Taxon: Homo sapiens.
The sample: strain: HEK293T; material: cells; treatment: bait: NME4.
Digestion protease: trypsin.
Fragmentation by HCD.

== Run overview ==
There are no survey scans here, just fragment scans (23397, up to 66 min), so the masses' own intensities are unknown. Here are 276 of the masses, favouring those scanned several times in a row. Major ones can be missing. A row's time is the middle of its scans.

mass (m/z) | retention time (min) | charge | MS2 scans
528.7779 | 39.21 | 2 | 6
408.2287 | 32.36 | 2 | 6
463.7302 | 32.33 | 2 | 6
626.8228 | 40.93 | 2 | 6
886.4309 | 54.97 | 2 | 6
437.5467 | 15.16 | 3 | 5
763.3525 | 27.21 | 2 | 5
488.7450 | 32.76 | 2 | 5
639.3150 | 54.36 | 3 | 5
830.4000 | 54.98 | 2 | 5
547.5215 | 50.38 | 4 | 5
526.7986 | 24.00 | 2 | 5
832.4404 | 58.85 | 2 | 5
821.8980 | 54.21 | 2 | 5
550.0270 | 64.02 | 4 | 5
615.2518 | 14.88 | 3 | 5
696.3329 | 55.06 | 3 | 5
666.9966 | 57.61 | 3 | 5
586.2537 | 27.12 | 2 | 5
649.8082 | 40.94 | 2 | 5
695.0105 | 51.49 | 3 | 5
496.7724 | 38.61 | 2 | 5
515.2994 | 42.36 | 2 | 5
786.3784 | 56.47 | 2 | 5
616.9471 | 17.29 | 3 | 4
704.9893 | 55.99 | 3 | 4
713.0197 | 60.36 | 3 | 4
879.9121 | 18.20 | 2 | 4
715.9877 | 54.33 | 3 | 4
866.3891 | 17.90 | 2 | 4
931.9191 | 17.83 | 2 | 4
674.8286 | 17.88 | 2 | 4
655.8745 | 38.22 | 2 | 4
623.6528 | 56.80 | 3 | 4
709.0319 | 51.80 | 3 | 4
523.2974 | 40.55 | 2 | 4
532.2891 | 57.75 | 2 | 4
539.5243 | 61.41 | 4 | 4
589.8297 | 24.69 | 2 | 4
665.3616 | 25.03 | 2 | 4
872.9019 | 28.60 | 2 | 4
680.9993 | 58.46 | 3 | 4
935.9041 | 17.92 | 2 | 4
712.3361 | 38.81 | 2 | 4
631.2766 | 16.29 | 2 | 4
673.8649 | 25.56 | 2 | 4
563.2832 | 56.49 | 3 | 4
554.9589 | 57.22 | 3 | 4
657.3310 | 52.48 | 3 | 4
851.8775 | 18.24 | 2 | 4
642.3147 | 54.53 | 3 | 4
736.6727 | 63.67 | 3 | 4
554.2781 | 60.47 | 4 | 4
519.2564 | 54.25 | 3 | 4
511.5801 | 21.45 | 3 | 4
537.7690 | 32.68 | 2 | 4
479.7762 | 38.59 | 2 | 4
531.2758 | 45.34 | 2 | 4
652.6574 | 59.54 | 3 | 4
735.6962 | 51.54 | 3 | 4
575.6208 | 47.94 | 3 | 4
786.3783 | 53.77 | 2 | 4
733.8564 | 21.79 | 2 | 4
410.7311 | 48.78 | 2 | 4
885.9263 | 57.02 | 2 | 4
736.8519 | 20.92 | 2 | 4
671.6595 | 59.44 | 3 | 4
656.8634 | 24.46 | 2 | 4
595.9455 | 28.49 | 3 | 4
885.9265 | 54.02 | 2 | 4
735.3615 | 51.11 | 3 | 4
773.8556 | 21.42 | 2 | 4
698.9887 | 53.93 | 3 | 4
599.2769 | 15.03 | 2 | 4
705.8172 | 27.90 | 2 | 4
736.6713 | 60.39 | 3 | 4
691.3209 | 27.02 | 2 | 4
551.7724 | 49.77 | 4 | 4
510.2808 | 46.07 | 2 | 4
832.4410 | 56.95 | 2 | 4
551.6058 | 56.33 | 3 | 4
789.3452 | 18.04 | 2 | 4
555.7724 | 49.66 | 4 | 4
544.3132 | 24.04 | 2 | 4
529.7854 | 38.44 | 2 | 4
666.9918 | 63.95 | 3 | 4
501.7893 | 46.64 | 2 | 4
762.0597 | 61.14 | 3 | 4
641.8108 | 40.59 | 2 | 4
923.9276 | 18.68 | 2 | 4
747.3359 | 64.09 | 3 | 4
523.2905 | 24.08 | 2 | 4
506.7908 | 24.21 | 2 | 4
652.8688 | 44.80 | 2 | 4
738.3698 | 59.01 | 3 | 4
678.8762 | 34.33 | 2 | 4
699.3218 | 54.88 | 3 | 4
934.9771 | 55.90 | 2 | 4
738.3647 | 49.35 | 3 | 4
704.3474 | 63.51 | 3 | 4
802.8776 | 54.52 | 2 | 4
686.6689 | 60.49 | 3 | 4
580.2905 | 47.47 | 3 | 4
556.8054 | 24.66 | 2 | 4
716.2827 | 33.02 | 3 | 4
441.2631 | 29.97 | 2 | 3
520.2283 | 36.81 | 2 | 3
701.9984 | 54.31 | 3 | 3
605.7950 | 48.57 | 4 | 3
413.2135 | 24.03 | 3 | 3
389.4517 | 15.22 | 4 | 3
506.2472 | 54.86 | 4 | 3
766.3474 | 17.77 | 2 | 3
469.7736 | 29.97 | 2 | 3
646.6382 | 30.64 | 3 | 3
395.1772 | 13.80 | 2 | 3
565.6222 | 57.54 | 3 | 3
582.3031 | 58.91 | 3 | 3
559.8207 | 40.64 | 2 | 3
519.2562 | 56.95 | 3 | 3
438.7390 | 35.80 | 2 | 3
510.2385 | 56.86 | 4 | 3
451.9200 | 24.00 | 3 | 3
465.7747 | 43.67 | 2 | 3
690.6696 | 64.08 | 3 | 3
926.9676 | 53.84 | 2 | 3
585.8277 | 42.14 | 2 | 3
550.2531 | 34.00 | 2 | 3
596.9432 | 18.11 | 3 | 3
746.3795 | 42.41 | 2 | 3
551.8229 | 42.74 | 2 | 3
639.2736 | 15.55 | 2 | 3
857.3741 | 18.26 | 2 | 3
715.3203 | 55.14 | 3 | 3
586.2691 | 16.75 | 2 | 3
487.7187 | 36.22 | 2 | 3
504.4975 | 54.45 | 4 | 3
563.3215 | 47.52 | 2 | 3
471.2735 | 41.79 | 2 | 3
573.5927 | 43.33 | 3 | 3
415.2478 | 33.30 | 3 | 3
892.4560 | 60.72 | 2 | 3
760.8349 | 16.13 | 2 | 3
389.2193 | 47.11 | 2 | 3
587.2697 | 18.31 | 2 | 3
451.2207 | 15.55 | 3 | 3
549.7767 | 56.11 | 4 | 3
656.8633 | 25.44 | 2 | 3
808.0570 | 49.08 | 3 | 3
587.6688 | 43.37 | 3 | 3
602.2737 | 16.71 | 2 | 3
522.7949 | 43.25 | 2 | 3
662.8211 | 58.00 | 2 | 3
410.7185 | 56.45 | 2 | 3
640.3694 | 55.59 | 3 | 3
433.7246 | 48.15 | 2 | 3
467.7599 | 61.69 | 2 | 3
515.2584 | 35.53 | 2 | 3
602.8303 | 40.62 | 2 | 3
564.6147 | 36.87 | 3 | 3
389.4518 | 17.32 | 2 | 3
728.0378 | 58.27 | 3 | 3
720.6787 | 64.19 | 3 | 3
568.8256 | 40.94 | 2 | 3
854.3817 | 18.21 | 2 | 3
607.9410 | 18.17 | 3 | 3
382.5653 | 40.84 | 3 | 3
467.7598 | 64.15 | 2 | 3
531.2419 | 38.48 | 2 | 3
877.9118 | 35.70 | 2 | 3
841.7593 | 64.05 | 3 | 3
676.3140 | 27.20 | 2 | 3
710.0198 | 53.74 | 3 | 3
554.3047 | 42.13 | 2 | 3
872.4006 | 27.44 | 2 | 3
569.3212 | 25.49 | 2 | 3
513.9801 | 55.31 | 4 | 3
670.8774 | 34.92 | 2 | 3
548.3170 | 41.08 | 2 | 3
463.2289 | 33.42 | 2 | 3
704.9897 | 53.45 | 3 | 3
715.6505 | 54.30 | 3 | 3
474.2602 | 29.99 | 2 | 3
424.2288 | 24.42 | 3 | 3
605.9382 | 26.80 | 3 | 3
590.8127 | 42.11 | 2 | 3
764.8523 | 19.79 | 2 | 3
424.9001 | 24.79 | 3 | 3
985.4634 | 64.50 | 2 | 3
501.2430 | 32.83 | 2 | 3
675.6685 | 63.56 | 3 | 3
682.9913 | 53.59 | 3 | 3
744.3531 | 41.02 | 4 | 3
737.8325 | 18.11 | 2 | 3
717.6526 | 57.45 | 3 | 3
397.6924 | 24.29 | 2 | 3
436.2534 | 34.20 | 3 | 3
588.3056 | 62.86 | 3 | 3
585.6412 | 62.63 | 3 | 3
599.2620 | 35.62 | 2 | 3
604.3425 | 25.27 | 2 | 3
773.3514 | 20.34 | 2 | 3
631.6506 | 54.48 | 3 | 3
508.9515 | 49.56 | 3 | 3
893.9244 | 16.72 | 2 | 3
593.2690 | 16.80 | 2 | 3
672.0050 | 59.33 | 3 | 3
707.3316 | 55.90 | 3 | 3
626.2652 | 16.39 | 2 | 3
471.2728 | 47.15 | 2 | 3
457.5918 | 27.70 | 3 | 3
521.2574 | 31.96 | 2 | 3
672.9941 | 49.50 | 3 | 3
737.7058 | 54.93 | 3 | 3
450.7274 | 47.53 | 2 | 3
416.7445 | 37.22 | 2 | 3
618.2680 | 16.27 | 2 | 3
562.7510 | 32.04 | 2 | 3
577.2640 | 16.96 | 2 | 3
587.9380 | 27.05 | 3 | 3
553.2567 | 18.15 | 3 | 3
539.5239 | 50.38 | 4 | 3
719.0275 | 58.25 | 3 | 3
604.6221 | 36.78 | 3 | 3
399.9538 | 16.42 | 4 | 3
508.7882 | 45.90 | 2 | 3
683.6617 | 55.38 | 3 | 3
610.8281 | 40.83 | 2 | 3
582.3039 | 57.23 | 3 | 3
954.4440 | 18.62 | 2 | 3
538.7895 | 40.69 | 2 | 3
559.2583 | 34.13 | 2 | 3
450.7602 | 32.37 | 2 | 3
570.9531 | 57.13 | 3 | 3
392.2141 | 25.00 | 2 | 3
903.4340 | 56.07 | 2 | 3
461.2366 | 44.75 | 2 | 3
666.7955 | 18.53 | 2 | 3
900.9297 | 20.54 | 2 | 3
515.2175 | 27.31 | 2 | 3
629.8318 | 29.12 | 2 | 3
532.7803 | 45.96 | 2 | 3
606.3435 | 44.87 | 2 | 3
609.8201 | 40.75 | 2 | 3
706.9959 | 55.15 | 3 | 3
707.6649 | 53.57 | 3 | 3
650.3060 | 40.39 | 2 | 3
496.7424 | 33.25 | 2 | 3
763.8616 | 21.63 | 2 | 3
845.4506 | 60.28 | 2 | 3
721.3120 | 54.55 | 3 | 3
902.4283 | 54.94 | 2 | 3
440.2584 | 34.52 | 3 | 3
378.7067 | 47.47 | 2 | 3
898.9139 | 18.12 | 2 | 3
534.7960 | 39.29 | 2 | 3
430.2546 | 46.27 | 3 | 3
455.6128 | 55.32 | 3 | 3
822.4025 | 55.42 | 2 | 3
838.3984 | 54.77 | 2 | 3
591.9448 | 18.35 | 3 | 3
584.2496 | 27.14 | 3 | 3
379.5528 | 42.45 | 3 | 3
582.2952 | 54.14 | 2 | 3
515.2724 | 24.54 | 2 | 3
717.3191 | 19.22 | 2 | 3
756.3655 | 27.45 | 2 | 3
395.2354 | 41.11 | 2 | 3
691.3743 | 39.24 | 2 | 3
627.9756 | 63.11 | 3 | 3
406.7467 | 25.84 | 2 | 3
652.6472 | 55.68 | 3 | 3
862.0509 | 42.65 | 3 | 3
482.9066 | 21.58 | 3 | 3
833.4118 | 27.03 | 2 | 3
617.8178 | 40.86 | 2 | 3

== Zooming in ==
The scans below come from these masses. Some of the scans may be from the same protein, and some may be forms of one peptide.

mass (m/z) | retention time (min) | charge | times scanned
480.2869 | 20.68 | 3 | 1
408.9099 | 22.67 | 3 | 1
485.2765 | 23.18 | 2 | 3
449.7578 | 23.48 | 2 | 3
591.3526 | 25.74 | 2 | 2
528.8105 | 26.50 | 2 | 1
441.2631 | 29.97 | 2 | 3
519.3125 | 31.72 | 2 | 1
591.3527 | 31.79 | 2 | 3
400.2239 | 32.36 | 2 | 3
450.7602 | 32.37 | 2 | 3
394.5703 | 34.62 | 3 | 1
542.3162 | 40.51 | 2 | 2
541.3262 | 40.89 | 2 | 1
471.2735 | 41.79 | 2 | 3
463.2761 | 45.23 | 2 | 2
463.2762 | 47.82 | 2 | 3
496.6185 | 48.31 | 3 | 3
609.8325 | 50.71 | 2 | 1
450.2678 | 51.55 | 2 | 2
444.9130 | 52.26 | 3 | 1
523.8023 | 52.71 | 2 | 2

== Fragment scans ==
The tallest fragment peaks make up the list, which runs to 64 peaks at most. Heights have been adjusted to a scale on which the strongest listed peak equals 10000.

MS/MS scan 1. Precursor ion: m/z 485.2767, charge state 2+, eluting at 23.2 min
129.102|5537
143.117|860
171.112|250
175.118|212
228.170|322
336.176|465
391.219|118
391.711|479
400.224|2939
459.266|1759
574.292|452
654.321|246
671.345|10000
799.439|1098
Shortlist:
* AVKPDGVQR (0.99)
From: Nucleoside diphosphate kinase, mitochondrial (NME4, O00746) (or a close relative)
Peak assignments:
mz,ion
143.12,a2
171.11,b2
175.12,y1
228.17,int VK
336.18,y6^2
391.22,y7-18^2
391.71,y7-17^2
400.22,y7^2
459.27,y4
574.29,y5
654.32,y6-17
671.35,y6
799.44,y7

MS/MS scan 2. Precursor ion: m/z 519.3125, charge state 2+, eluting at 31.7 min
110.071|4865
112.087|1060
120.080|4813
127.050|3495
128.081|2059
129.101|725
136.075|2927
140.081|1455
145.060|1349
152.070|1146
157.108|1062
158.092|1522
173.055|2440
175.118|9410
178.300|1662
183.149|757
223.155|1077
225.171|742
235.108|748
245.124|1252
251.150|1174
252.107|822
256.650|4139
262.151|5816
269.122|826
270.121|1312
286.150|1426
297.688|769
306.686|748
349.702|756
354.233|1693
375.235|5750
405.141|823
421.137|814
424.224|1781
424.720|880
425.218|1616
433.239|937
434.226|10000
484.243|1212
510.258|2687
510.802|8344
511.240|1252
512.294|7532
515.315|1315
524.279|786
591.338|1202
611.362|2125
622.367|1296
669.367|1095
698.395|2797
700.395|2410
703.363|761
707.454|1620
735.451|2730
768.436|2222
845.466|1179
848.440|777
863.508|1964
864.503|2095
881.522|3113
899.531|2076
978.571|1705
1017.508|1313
Shortlist:
* RLVGD[Dehydrated]VIQR (0.80)
From: Nucleoside diphosphate kinase, mitochondrial (NME4, O00746), if the peptide is right
Peak assignments:
mz,ion
112.09,imm. R-17
157.11,y1-18
158.09,y1-17
175.12,y1
262.15,b5^2
286.15,y2-17
510.80,prec-17^2
622.37,b6
669.37,y6
707.45,a7
735.45,b7
768.44,y7
863.51,b8
881.52,y8

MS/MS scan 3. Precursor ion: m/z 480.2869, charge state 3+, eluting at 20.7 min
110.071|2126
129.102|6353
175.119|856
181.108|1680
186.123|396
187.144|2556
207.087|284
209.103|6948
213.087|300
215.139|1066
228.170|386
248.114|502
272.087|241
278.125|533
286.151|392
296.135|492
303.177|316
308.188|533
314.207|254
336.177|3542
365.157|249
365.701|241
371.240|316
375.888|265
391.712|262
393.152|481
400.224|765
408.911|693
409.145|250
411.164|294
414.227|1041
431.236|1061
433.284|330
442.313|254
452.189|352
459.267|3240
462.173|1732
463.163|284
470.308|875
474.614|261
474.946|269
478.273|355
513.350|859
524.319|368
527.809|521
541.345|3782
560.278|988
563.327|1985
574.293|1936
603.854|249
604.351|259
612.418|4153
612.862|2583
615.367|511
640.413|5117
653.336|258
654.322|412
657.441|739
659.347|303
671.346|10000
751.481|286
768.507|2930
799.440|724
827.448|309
Shortlist:
* TLVAVKPDGVQRR (0.98)
From: Nucleoside diphosphate kinase, mitochondrial (NME4, O00746)
Peak assignments:
mz,ion
175.12,y1
187.14,a2
215.14,b2
308.19,y5^2
314.21,b3
365.70,y6^2
375.89,y10^3
408.91,y11^3
414.23,y7^2
474.61,prec-17^3
474.95,prec-17^3 M+1
478.27,y8^2
527.81,y9^2
563.33,y10^2
603.85,y11-18^2
604.35,y11-17^2
612.86,y11^2
615.37,y5
653.34,int PDGVQR
827.45,y7

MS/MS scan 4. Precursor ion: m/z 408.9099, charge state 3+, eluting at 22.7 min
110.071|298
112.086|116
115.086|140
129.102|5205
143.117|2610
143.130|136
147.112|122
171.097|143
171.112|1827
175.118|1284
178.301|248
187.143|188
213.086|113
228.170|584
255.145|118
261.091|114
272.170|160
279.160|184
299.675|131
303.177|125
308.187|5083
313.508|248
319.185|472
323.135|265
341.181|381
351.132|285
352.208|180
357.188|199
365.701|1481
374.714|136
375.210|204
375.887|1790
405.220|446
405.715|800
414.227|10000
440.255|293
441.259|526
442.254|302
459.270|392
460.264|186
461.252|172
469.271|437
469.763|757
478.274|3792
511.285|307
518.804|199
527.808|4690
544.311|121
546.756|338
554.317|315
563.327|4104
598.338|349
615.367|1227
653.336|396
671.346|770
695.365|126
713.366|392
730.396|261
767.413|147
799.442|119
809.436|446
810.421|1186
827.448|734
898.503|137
Relative to scan 3, the neutral mass is about 214.13 Da lighter. Shared peaks include that scan's y5^2, y6^2, y7, y7^2, y8^2, y9^2, y10^2 and y10^3.
Shortlist:
* VAVKPDGVQRR (0.99)
From: Nucleoside diphosphate kinase, mitochondrial (NME4, O00746)
Peak assignments:
mz,ion
112.09,imm. R-17
143.12,a2
171.11,b2
175.12,y1
213.09,int PD
228.17,int VK
299.68,y5-17^2
308.19,y5^2
319.19,y8^3
341.18,int KPD
352.21,y9^3
357.19,y6-17^2
365.70,y6^2
375.21,b8-17^2
375.89,y10^3
405.22,y7-18^2
405.72,y7-17^2
414.23,y7^2
441.26,int GVQR
442.25,y3-17
469.27,y8-18^2
469.76,y8-17^2
478.27,y8^2
518.80,y9-18^2
527.81,y9^2
554.32,y10-18^2
563.33,y10^2
598.34,y5-17
615.37,y5
653.34,int PDGVQR
713.37,y6-17
730.40,y6
809.44,y7-18
810.42,y7-17
827.45,y7

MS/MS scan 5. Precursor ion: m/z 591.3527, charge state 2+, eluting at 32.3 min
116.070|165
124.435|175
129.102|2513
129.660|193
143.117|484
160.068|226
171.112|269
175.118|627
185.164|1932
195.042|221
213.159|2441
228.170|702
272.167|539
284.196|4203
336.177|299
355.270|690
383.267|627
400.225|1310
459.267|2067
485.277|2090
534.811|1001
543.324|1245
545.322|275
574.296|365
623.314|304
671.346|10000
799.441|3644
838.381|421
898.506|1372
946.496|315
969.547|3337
Compared with scan 1, the neutral mass is about 212.15 Da heavier. The peaks in common include that scan's y1, y4, y5, y6, y6^2, y7 and y7^2. Moved by the same mass: scan 1's b2 to 383.27 (b4 here).
Shortlist:
* LVAVKPDGVQR (0.99)
From: Nucleoside diphosphate kinase, mitochondrial (NME4, O00746)
Peak assignments:
mz,ion
143.12,int VA-28
171.11,int VA
175.12,y1
185.16,a2
213.16,b2
228.17,int VK
284.20,b3
336.18,y6^2
355.27,a4
383.27,b4
400.23,y7^2
459.27,y4
485.28,y9^2
534.81,y10^2
574.30,y5
671.35,y6
799.44,y7
898.51,y8
969.55,y9

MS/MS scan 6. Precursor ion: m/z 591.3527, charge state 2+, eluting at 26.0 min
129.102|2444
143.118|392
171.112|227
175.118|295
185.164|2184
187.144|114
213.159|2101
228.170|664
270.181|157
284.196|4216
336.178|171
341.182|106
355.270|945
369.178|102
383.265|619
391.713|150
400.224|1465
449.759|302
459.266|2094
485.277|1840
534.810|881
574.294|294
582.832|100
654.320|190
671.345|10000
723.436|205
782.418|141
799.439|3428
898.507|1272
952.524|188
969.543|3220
Same precursor as scan 5, but 6 min earlier. Shared peaks include scan 5's y6, y6^2, y7, y7^2, y8, y9, y9^2 and y10^2.
Shortlist:
* LVAVKPDGVQR (0.99)
From: Nucleoside diphosphate kinase, mitochondrial (NME4, O00746)
Peak assignments:
mz,ion
143.12,int VA-28
171.11,int VA
175.12,y1
185.16,a2
213.16,b2
228.17,int VK
270.18,int VAV
284.20,b3
336.18,y6^2
341.18,int KPD
355.27,a4
369.18,int PDGV
383.27,b4
391.71,y7-17^2
400.22,y7^2
449.76,y8^2
459.27,y4
485.28,y9^2
534.81,y10^2
574.29,y5
654.32,y6-17
671.35,y6
723.44,b7
782.42,y7-17
799.44,y7
898.51,y8
952.52,y9-17
969.54,y9

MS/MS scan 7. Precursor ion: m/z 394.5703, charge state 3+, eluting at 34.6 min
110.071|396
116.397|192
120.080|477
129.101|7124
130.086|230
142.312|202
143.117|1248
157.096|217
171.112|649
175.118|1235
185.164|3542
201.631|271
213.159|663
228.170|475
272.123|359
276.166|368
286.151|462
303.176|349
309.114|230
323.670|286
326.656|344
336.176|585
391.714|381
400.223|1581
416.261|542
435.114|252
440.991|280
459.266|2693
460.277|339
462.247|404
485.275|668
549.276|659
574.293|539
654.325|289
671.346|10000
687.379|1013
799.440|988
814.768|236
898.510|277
The same neutral mass as scan 5, at another charge, but 2 min later. The peaks in common include scan 5's y4, y5, y6, y6^2, y7, y7^2, y8 and y9^2.
Shortlist:
* LVAVKPDGVQR (0.99)
From: Nucleoside diphosphate kinase, mitochondrial (NME4, O00746)
Peak assignments:
mz,ion
129.10,int GV-28
143.12,int VA-28
157.10,int GV
171.11,int VA
175.12,y1
185.16,a2
213.16,b2
228.17,int VK
272.12,int DGV
286.15,y2-17
303.18,y2
336.18,y6^2
391.71,y7-17^2
400.22,y7^2
459.27,y4
485.28,y9^2
574.29,y5
654.33,y6-17
671.35,y6
799.44,y7
898.51,y8

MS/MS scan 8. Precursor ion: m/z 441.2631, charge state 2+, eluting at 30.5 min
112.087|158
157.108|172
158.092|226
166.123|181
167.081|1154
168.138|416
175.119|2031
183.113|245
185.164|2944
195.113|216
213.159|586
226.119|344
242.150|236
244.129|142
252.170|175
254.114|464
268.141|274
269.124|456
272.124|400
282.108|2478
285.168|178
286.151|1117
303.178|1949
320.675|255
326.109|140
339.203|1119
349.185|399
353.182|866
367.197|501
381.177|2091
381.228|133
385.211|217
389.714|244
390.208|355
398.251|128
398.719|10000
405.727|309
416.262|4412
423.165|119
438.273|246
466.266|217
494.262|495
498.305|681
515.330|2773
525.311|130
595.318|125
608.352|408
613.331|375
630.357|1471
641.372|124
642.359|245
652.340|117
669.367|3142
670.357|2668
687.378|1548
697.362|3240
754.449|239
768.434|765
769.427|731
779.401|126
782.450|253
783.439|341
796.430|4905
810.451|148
Shortlist:
* LVGD[Dehydrated]VIQR (0.25)
From: Nucleoside diphosphate kinase, mitochondrial (NME4, O00746), if the peptide is right
Peak assignments:
mz,ion
112.09,imm. R-17
157.11,y1-18
158.09,y1-17
175.12,y1
185.16,a2
213.16,b2
252.17,b3-18
254.11,int VGD[Dehydrated]
285.17,y2-18
286.15,y2-17
303.18,y2
339.20,a4
349.19,b4-18
353.18,int VGD[Dehydrated]V
367.20,b4
398.25,y3-18
416.26,y3
438.27,a5
466.27,b5
498.31,y4-17
515.33,y4
595.32,y5-17
652.34,y6-17
669.37,y6
768.43,y7

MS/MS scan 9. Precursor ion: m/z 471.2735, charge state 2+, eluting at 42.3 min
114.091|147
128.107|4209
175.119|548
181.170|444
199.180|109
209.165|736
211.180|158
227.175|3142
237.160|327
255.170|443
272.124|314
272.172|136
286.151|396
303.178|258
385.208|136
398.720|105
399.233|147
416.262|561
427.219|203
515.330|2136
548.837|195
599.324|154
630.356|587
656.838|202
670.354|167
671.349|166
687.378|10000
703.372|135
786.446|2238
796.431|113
Shortlist:
* [Acetyl]-LVGDVIQR (0.85)
From: Nucleoside diphosphate kinase, mitochondrial (NME4, O00746)
Peak assignments:
mz,ion
128.11,a1
175.12,y1
227.18,a2
237.16,b2-18
255.17,b2
272.12,int VGD
286.15,y2-17
303.18,y2
385.21,int GDVI
399.23,y3-17
416.26,y3
427.22,b4
515.33,y4
630.36,y5
670.35,y6-17
687.38,y6
786.45,y7

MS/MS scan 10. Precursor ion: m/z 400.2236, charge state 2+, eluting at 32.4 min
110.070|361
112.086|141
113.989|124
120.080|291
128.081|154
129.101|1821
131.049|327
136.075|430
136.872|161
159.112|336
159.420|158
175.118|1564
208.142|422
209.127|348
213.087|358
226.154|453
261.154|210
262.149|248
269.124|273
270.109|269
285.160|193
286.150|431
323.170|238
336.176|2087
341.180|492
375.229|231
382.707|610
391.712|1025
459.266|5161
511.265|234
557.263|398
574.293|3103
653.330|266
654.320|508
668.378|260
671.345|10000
Compared with scan 1, the neutral mass is about 170.11 Da lighter. The peaks in common include that scan's y1, y4, y5, y6 and y6^2.
Shortlist:
* KPDGVQR (0.98)
From: Nucleoside diphosphate kinase, mitochondrial (NME4, O00746) (or a close relative)
Peak assignments:
mz,ion
112.09,imm. R-17
175.12,y1
208.14,b2-18
209.13,b2-17
213.09,int PD
226.15,b2
270.11,int PDG
286.15,y2-17
323.17,b3-18
336.18,y6^2
341.18,b3
391.71,prec-17^2
459.27,y4
557.26,y5-17
574.29,y5
653.33,y6-18
654.32,y6-17
671.35,y6

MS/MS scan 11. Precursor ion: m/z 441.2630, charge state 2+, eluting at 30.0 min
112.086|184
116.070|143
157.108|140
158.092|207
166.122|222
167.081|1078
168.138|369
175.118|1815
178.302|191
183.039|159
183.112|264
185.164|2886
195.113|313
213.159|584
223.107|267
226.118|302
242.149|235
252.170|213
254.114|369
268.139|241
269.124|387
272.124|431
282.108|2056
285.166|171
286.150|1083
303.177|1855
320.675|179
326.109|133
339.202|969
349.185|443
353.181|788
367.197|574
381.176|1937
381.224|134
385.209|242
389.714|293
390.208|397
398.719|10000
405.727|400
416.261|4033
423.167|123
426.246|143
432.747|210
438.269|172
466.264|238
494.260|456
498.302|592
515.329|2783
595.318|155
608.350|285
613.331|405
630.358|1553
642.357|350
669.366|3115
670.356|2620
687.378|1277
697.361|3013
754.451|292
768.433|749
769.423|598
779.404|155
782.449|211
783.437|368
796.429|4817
Shortlist:
* LVGD[Dehydrated]VIQR (0.35)
From: Nucleoside diphosphate kinase, mitochondrial (NME4, O00746), if the peptide is right
Peak assignments:
mz,ion
112.09,imm. R-17
157.11,y1-18
158.09,y1-17
175.12,y1
185.16,a2
213.16,b2
252.17,b3-18
254.11,int VGD[Dehydrated]
285.17,y2-18
286.15,y2-17
303.18,y2
339.20,a4
349.19,b4-18
353.18,int VGD[Dehydrated]V
367.20,b4
416.26,y3
432.75,prec-17^2
438.27,a5
466.26,b5
498.30,y4-17
515.33,y4
595.32,y5-17
669.37,y6
768.43,y7

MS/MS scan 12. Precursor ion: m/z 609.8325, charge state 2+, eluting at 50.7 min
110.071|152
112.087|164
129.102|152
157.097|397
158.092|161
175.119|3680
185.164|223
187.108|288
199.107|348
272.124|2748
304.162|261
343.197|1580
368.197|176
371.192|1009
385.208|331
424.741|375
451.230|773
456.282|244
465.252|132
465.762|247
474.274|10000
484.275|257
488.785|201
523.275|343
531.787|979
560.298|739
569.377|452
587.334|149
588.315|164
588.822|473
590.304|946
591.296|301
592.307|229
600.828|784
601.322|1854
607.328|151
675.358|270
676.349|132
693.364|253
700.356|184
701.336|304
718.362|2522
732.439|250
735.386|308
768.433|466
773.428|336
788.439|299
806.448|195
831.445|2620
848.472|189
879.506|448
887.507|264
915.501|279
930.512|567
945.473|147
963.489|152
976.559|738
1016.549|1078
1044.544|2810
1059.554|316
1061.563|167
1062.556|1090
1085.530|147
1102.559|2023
Shortlist:
* VGDVIQRFER (0.99)
From: Nucleoside diphosphate kinase, mitochondrial (NME4, O00746)
Peak assignments:
mz,ion
112.09,imm. R-17
129.10,a2
157.10,b2
158.09,y1-17
175.12,y1
272.12,b3
304.16,y2
343.20,a4
368.20,y5^2
371.19,b4
385.21,int GDVI
424.74,y6^2
451.23,y3
456.28,a5
465.76,y7-17^2
474.27,y7^2
484.28,b5
523.28,y8-17^2
531.79,y8^2
560.30,y9^2
590.30,y4-17
600.83,prec-18^2
601.32,prec-17^2
607.33,y4
718.36,y5-17
735.39,y5
768.43,b7
831.45,y6-17
848.47,y6
887.51,a8
915.50,b8
930.51,y7-17
1016.55,a9
1044.54,b9
1062.56,y8
1102.56,y9-17

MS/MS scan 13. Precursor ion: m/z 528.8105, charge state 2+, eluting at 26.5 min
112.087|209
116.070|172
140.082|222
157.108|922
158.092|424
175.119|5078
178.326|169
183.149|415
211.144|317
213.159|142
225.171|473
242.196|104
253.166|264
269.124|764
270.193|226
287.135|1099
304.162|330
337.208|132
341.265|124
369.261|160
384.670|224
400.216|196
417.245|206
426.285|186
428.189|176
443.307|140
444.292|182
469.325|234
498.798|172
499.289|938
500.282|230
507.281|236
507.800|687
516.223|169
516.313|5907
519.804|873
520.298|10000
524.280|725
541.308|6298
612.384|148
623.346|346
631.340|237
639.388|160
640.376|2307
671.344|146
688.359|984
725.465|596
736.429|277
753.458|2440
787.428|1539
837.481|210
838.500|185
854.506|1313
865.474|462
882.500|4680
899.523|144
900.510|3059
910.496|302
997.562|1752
Shortlist:
* RLVGDVIQ[Deamidated]R (0.99)
From: Nucleoside diphosphate kinase, mitochondrial (NME4, O00746)
Peak assignments:
mz,ion
112.09,imm. R-17
157.11,y1-18
158.09,y1-17
175.12,y1
213.16,int LV
242.20,a2
253.17,b2-17
270.19,b2
287.14,y2-17
304.16,y2
341.27,a3
369.26,b3
400.22,y3-17
417.25,y3
426.29,b4
499.29,y4-17
516.31,y4
519.80,prec-18^2
520.30,prec-17^2
524.28,b5-17
541.31,b5
612.38,a6
623.35,b6-17
631.34,y5
640.38,b6
671.34,y6-17
688.36,y6
725.47,a7
736.43,b7-17
753.46,b7
787.43,y7
854.51,a8
865.47,b8-17
882.50,b8
900.51,y8

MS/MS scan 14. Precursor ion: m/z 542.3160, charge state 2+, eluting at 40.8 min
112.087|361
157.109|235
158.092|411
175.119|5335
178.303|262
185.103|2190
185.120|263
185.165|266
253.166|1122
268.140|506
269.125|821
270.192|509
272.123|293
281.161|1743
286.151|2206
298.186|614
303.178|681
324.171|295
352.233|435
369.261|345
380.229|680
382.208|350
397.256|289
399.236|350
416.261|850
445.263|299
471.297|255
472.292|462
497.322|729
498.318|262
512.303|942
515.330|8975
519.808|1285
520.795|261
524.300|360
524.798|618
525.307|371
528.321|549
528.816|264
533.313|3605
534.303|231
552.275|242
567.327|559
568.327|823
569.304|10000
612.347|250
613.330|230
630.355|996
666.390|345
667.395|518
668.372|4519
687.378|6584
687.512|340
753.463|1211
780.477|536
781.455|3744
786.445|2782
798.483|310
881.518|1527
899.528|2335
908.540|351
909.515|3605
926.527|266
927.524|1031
Against scan 9, this peptide measures about 142.09 Da heavier. Shared peaks include that scan's y1, y2, y3, y4, y5, y6 and y7. Shifted by that mass: that scan's b2 to 397.26 (b3 here), b4 to 569.30 (b5 here).
Shortlist:
* [Formyl]-RLVGDVIQR (0.90)
From: Nucleoside diphosphate kinase, mitochondrial (NME4, O00746)
Peak assignments:
mz,ion
112.09,imm. R-17
157.11,a1
158.09,y1-17
175.12,y1
185.10,b1
270.19,a2
272.12,int VGD
281.16,b2-17
286.15,y2-17
298.19,b2
303.18,y2
369.26,a3
380.23,b3-17
397.26,b3
399.24,y3-17
416.26,y3
497.32,y4-18
515.33,y4
533.31,prec-18^2
552.28,b5-17
569.30,b5
612.35,y5-18
613.33,y5-17
630.36,y5
668.37,b6
687.38,y6
753.46,a7
781.46,b7
786.45,y7
881.52,y8-18
899.53,y8
909.52,b8

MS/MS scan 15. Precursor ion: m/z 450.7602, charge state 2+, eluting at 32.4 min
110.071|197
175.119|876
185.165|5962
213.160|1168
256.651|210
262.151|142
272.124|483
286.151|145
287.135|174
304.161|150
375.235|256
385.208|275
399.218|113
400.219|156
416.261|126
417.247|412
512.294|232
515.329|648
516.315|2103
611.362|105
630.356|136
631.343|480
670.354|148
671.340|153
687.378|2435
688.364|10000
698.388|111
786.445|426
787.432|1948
Compared with scan 13, the neutral mass is about 156.10 Da lighter. Recurring here: that scan's y1, y2, y3, y4, y5, y6 and y7. Shifted by that mass: that scan's b3 to 213.16 (b2 here), b5 to 385.21 (b4 here).
Shortlist:
* LVGDVIQ[Deamidated]R (0.99)
From: Nucleoside diphosphate kinase, mitochondrial (NME4, O00746)
Peak assignments:
mz,ion
175.12,y1
185.17,a2
213.16,b2
272.12,int VGD
286.15,y2-18
287.14,y2-17
304.16,y2
385.21,b4
400.22,y3-17
417.25,y3
516.32,y4
631.34,y5
670.35,y6-18
671.34,y6-17
688.36,y6
787.43,y7

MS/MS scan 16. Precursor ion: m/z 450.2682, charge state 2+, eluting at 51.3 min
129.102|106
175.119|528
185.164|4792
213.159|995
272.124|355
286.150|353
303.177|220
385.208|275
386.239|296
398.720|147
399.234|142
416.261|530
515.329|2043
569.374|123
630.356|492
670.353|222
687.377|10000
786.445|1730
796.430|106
Relative to scan 15, the neutral mass is about 0.98 Da lighter. Recurring here: scan 15's b2, b4 and y1. Moved by the same mass: scan 15's y2 to 303.18, y3 to 416.26, y4 to 515.33, y5 to 630.36, y6 to 687.38.
Shortlist:
* LVGDVIQR (0.99)
From: Nucleoside diphosphate kinase, mitochondrial (NME4, O00746)
Peak assignments:
mz,ion
175.12,y1
185.16,a2
213.16,b2
272.12,int VGD
286.15,y2-17
303.18,y2
385.21,b4
399.23,y3-17
416.26,y3
515.33,y4
630.36,y5
670.35,y6-17
687.38,y6
786.45,y7

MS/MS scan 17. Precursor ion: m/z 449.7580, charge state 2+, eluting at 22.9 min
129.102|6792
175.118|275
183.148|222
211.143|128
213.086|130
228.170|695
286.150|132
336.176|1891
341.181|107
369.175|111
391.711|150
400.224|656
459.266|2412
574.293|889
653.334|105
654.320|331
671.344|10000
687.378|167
Against scan 1, the neutral mass is about 71.04 Da lighter. Shared peaks include that scan's y1, y4, y5, y6, y6^2 and y7^2.
Shortlist:
* VKPDGVQR (0.99)
From: Nucleoside diphosphate kinase, mitochondrial (NME4, O00746) (or a close relative)
Peak assignments:
mz,ion
175.12,y1
211.14,b2-17
213.09,int PD
228.17,b2
286.15,y2-17
336.18,y6^2
341.18,int KPD
369.18,int PDGV
391.71,y7-17^2
400.22,y7^2
459.27,y4
574.29,y5
653.33,y6-18
654.32,y6-17
671.34,y6

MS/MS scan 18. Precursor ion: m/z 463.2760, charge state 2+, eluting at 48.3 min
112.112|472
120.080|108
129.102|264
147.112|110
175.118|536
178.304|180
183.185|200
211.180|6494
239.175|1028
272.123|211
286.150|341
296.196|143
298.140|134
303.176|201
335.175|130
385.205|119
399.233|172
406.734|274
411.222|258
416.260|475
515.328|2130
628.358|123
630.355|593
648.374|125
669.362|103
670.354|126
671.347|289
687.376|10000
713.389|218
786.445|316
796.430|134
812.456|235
Relative to scan 16, the neutral mass is about 26.02 Da heavier. The peaks in common include that scan's y1, y2, y3, y4, y5, y6 and y7. Moved by the same mass: that scan's b2 to 239.18, b4 to 411.22.
Shortlist:
* [Delta:H(2)C(2)]-LVGDVIQR (0.75)
From: Nucleoside diphosphate kinase, mitochondrial (NME4, O00746), if the peptide is right
Peak assignments:
mz,ion
112.11,a1
175.12,y1
211.18,a2
239.18,b2
272.12,int VGD
286.15,y2-17
296.20,b3
303.18,y2
385.21,int GDVI
399.23,y3-17
411.22,b4
416.26,y3
515.33,y4
630.36,y5
669.36,y6-18
670.35,y6-17
687.38,y6
786.45,y7

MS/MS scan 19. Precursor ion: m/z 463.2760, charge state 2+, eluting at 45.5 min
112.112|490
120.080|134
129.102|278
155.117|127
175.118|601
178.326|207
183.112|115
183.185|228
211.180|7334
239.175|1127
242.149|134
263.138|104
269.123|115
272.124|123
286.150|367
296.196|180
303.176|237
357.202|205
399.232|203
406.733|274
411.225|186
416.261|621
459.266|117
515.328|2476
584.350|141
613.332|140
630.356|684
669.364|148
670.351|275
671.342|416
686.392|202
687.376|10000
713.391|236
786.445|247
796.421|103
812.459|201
Relative to scan 16, the neutral mass is about 26.02 Da heavier. Recurring here: scan 16's y1, y2, y3, y4, y5, y6 and y7. Shifted by that mass: scan 16's b2 to 239.18, b4 to 411.23.
Shortlist:
* [Delta:H(2)C(2)]-LVGDVIQR (0.70)
From: Nucleoside diphosphate kinase, mitochondrial (NME4, O00746), if the peptide is right
Peak assignments:
mz,ion
112.11,a1
175.12,y1
211.18,a2
239.18,b2
242.15,int IQ
272.12,int VGD
286.15,y2-17
296.20,b3
303.18,y2
399.23,y3-17
411.23,b4
416.26,y3
515.33,y4
613.33,y5-17
630.36,y5
669.36,y6-18
670.35,y6-17
687.38,y6
786.45,y7

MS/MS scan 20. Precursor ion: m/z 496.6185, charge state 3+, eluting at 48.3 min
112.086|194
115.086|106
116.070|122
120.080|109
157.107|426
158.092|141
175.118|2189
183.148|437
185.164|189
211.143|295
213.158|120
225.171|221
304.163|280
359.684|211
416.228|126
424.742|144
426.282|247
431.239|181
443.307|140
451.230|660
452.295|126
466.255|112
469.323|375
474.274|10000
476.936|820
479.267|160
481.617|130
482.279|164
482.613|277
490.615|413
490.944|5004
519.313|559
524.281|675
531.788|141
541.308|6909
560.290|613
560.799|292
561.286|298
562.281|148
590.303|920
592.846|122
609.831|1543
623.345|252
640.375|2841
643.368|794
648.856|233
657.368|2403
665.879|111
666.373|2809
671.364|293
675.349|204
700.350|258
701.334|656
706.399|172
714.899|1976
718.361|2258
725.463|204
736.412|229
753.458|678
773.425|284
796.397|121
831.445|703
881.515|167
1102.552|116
Compared with scan 12, this peptide measures about 269.18 Da heavier. The peaks in common include scan 12's y1, y2, y3, y6^2, y7^2 and y8^2. Shifted by that mass: that scan's b2 to 426.28 (b4 here), b3 to 541.31 (b5 here), b4 to 640.38 (b6 here), b5 to 753.46 (b7 here).
Shortlist:
* RLVGDVIQRFER (0.99)
From: Nucleoside diphosphate kinase, mitochondrial (NME4, O00746)
Peak assignments:
mz,ion
112.09,imm. R-17
120.08,imm. F
157.11,y1-18
158.09,y1-17
175.12,y1
185.16,int LV-28
213.16,int LV
304.16,y2
359.68,y5-17^2
416.23,y6-17^2
424.74,y6^2
426.28,b4
451.23,y3
474.27,y7^2
490.62,prec-18^3
490.94,prec-17^3
519.31,b9^2
524.28,b5-17
531.79,y8^2
541.31,b5
590.30,y4-17
592.85,b10^2
609.83,y10^2
623.35,b6-17
640.38,b6
648.86,b11-17^2
657.37,b11^2
666.37,y11^2
718.36,y5-17
725.46,a7
753.46,b7
831.45,y6-17
881.52,b8
1102.55,y9-17

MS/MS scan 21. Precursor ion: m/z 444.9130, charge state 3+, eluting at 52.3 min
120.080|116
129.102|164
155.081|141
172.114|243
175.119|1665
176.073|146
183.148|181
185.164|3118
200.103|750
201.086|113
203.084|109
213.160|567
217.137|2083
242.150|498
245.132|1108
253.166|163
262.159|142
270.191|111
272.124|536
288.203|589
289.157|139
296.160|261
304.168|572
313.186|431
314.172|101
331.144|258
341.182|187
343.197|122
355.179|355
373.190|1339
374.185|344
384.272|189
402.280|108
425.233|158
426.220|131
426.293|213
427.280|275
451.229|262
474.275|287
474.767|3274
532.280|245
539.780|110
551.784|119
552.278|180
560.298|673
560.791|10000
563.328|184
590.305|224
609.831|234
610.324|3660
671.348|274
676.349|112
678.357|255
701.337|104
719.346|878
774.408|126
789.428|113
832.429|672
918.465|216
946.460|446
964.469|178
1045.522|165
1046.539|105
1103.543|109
Relative to scan 12, this peptide measures about 114.07 Da heavier. Recurring here: that scan's y1 and y3. Shifted by that mass, divided by the ion's charge: scan 12's y5^2 to 425.23 (y6^2 here).
Shortlist:
* LVGDVIQ[Deamidated]RFER (0.99)
From: Nucleoside diphosphate kinase, mitochondrial (NME4, O00746)
Peak assignments:
mz,ion
120.08,imm. F
175.12,y1
185.16,a2
213.16,b2
272.12,int VGD
304.17,y4^2
425.23,y6^2
451.23,y3
474.77,y7^2
532.28,y8^2
551.78,y9-18^2
552.28,y9-17^2
560.79,y9^2
590.31,y4-17
610.32,y10^2
719.35,y5-17
832.43,y6-17
1103.54,y9-17

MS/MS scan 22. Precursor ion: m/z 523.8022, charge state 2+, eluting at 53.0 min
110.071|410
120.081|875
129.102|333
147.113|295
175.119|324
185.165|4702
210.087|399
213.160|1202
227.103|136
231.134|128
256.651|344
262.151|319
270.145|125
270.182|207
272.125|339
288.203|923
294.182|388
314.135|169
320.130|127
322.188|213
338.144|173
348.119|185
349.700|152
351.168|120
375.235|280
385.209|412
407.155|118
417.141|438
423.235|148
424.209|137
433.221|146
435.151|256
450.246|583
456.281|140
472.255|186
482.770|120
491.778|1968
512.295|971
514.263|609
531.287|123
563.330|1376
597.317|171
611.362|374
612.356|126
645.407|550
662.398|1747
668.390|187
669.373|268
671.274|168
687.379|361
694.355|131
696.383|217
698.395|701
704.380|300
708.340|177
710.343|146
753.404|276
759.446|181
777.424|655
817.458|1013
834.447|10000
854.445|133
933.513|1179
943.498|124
Compared with scan 16, the neutral mass is about 147.07 Da heavier. Shared peaks include scan 16's b2 and b4. Moved by the same mass: that scan's y1 to 322.19 (y2 here), y2 to 450.25 (y3 here), y3 to 563.33 (y4 here), y4 to 662.40 (y5 here), y5 to 777.42 (y6 here).
Shortlist:
* LVGDVIQRF (0.99)
From: Nucleoside diphosphate kinase, mitochondrial (NME4, O00746)
Peak assignments:
mz,ion
120.08,imm. F
185.17,a2
213.16,b2
270.18,b3
272.13,int VGD
322.19,y2
385.21,b4
433.22,y3-17
450.25,y3
563.33,y4
662.40,y5
777.42,y6
834.45,y7
933.51,y8

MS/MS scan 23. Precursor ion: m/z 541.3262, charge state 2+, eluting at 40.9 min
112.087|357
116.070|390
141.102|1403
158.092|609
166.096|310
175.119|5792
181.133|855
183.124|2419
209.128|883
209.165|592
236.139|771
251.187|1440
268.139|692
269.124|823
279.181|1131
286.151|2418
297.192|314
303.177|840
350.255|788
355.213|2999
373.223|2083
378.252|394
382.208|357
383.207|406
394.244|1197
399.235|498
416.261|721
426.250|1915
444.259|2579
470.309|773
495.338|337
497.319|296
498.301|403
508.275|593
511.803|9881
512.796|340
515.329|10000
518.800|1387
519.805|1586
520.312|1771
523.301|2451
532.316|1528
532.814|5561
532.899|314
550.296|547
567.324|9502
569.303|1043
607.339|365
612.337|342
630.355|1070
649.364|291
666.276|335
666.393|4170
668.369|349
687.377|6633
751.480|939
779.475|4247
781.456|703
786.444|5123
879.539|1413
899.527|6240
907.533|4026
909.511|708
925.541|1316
Relative to scan 14, the neutral mass is about 1.98 Da lighter. Shared peaks include that scan's y1, y2, y3, y4, y5, y6, y7 and y8. Shifted by that mass: scan 14's b1 to 183.12, b5 to 567.32, b6 to 666.39, b7 to 779.48, b8 to 907.53.
Shortlist:
* [Delta:H(2)C(2)]-RLVGDVIQR (0.90)
From: Nucleoside diphosphate kinase, mitochondrial (NME4, O00746)
Peak assignments:
mz,ion
112.09,imm. R-17
158.09,y1-17
175.12,y1
183.12,b1
279.18,b2-17
286.15,y2-17
303.18,y2
378.25,b3-17
399.24,y3-17
416.26,y3
497.32,y4-18
498.30,y4-17
515.33,y4
532.32,prec-18^2
532.81,prec-17^2
550.30,b5-17
567.32,b5
630.36,y5
649.36,b6-17
666.39,b6
687.38,y6
751.48,a7
779.48,b7
786.44,y7
879.54,a8
899.53,y8
907.53,b8

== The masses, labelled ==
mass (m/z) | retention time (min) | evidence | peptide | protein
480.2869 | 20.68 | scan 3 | TLVAVKPDGVQRR | NME4
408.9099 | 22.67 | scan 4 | VAVKPDGVQRR | NME4
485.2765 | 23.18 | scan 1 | AVKPDGVQR | NME4 (or a close relative)
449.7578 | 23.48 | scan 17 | VKPDGVQR | NME4 (or a close relative)
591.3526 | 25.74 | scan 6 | LVAVKPDGVQR | NME4
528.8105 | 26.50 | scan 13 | RLVGDVIQ[Deamidated]R | NME4
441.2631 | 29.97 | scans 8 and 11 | LVGD[Dehydrated]VIQR (only a guess) | NME4, if the peptide is right
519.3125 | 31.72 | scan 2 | RLVGD[Dehydrated]VIQR (uncertain) | NME4, if the peptide is right
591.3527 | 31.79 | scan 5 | LVAVKPDGVQR | NME4
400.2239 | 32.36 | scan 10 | KPDGVQR | NME4 (or a close relative)
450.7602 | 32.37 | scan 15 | LVGDVIQ[Deamidated]R | NME4
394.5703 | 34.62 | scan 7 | LVAVKPDGVQR | NME4
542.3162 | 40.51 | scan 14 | [Formyl]-RLVGDVIQR | NME4
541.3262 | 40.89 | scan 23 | [Delta:H(2)C(2)]-RLVGDVIQR | NME4
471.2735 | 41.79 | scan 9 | [Acetyl]-LVGDVIQR | NME4
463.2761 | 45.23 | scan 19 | [Delta:H(2)C(2)]-LVGDVIQR (uncertain) | NME4, if the peptide is right
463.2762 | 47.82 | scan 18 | [Delta:H(2)C(2)]-LVGDVIQR (uncertain) | NME4, if the peptide is right
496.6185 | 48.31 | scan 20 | RLVGDVIQRFER | NME4
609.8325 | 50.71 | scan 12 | VGDVIQRFER | NME4
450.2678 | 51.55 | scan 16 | LVGDVIQR | NME4
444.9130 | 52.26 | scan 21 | LVGDVIQ[Deamidated]RFER | NME4
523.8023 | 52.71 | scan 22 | LVGDVIQRF | NME4

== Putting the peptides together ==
- Scans 1, 3, 4, 5, 6, 7, 9, 10, 12, 13, 14, 15, 16, 17, 20, 21, 22 and 23: 12 peptides of Nucleoside diphosphate kinase, mitochondrial (NME4, O00746). These scans cover residues 40-63 of its 187 residues. 3 of the peptides could also come from a close relative. Scans 2, 8, 11, 18 and 19 may belong here too.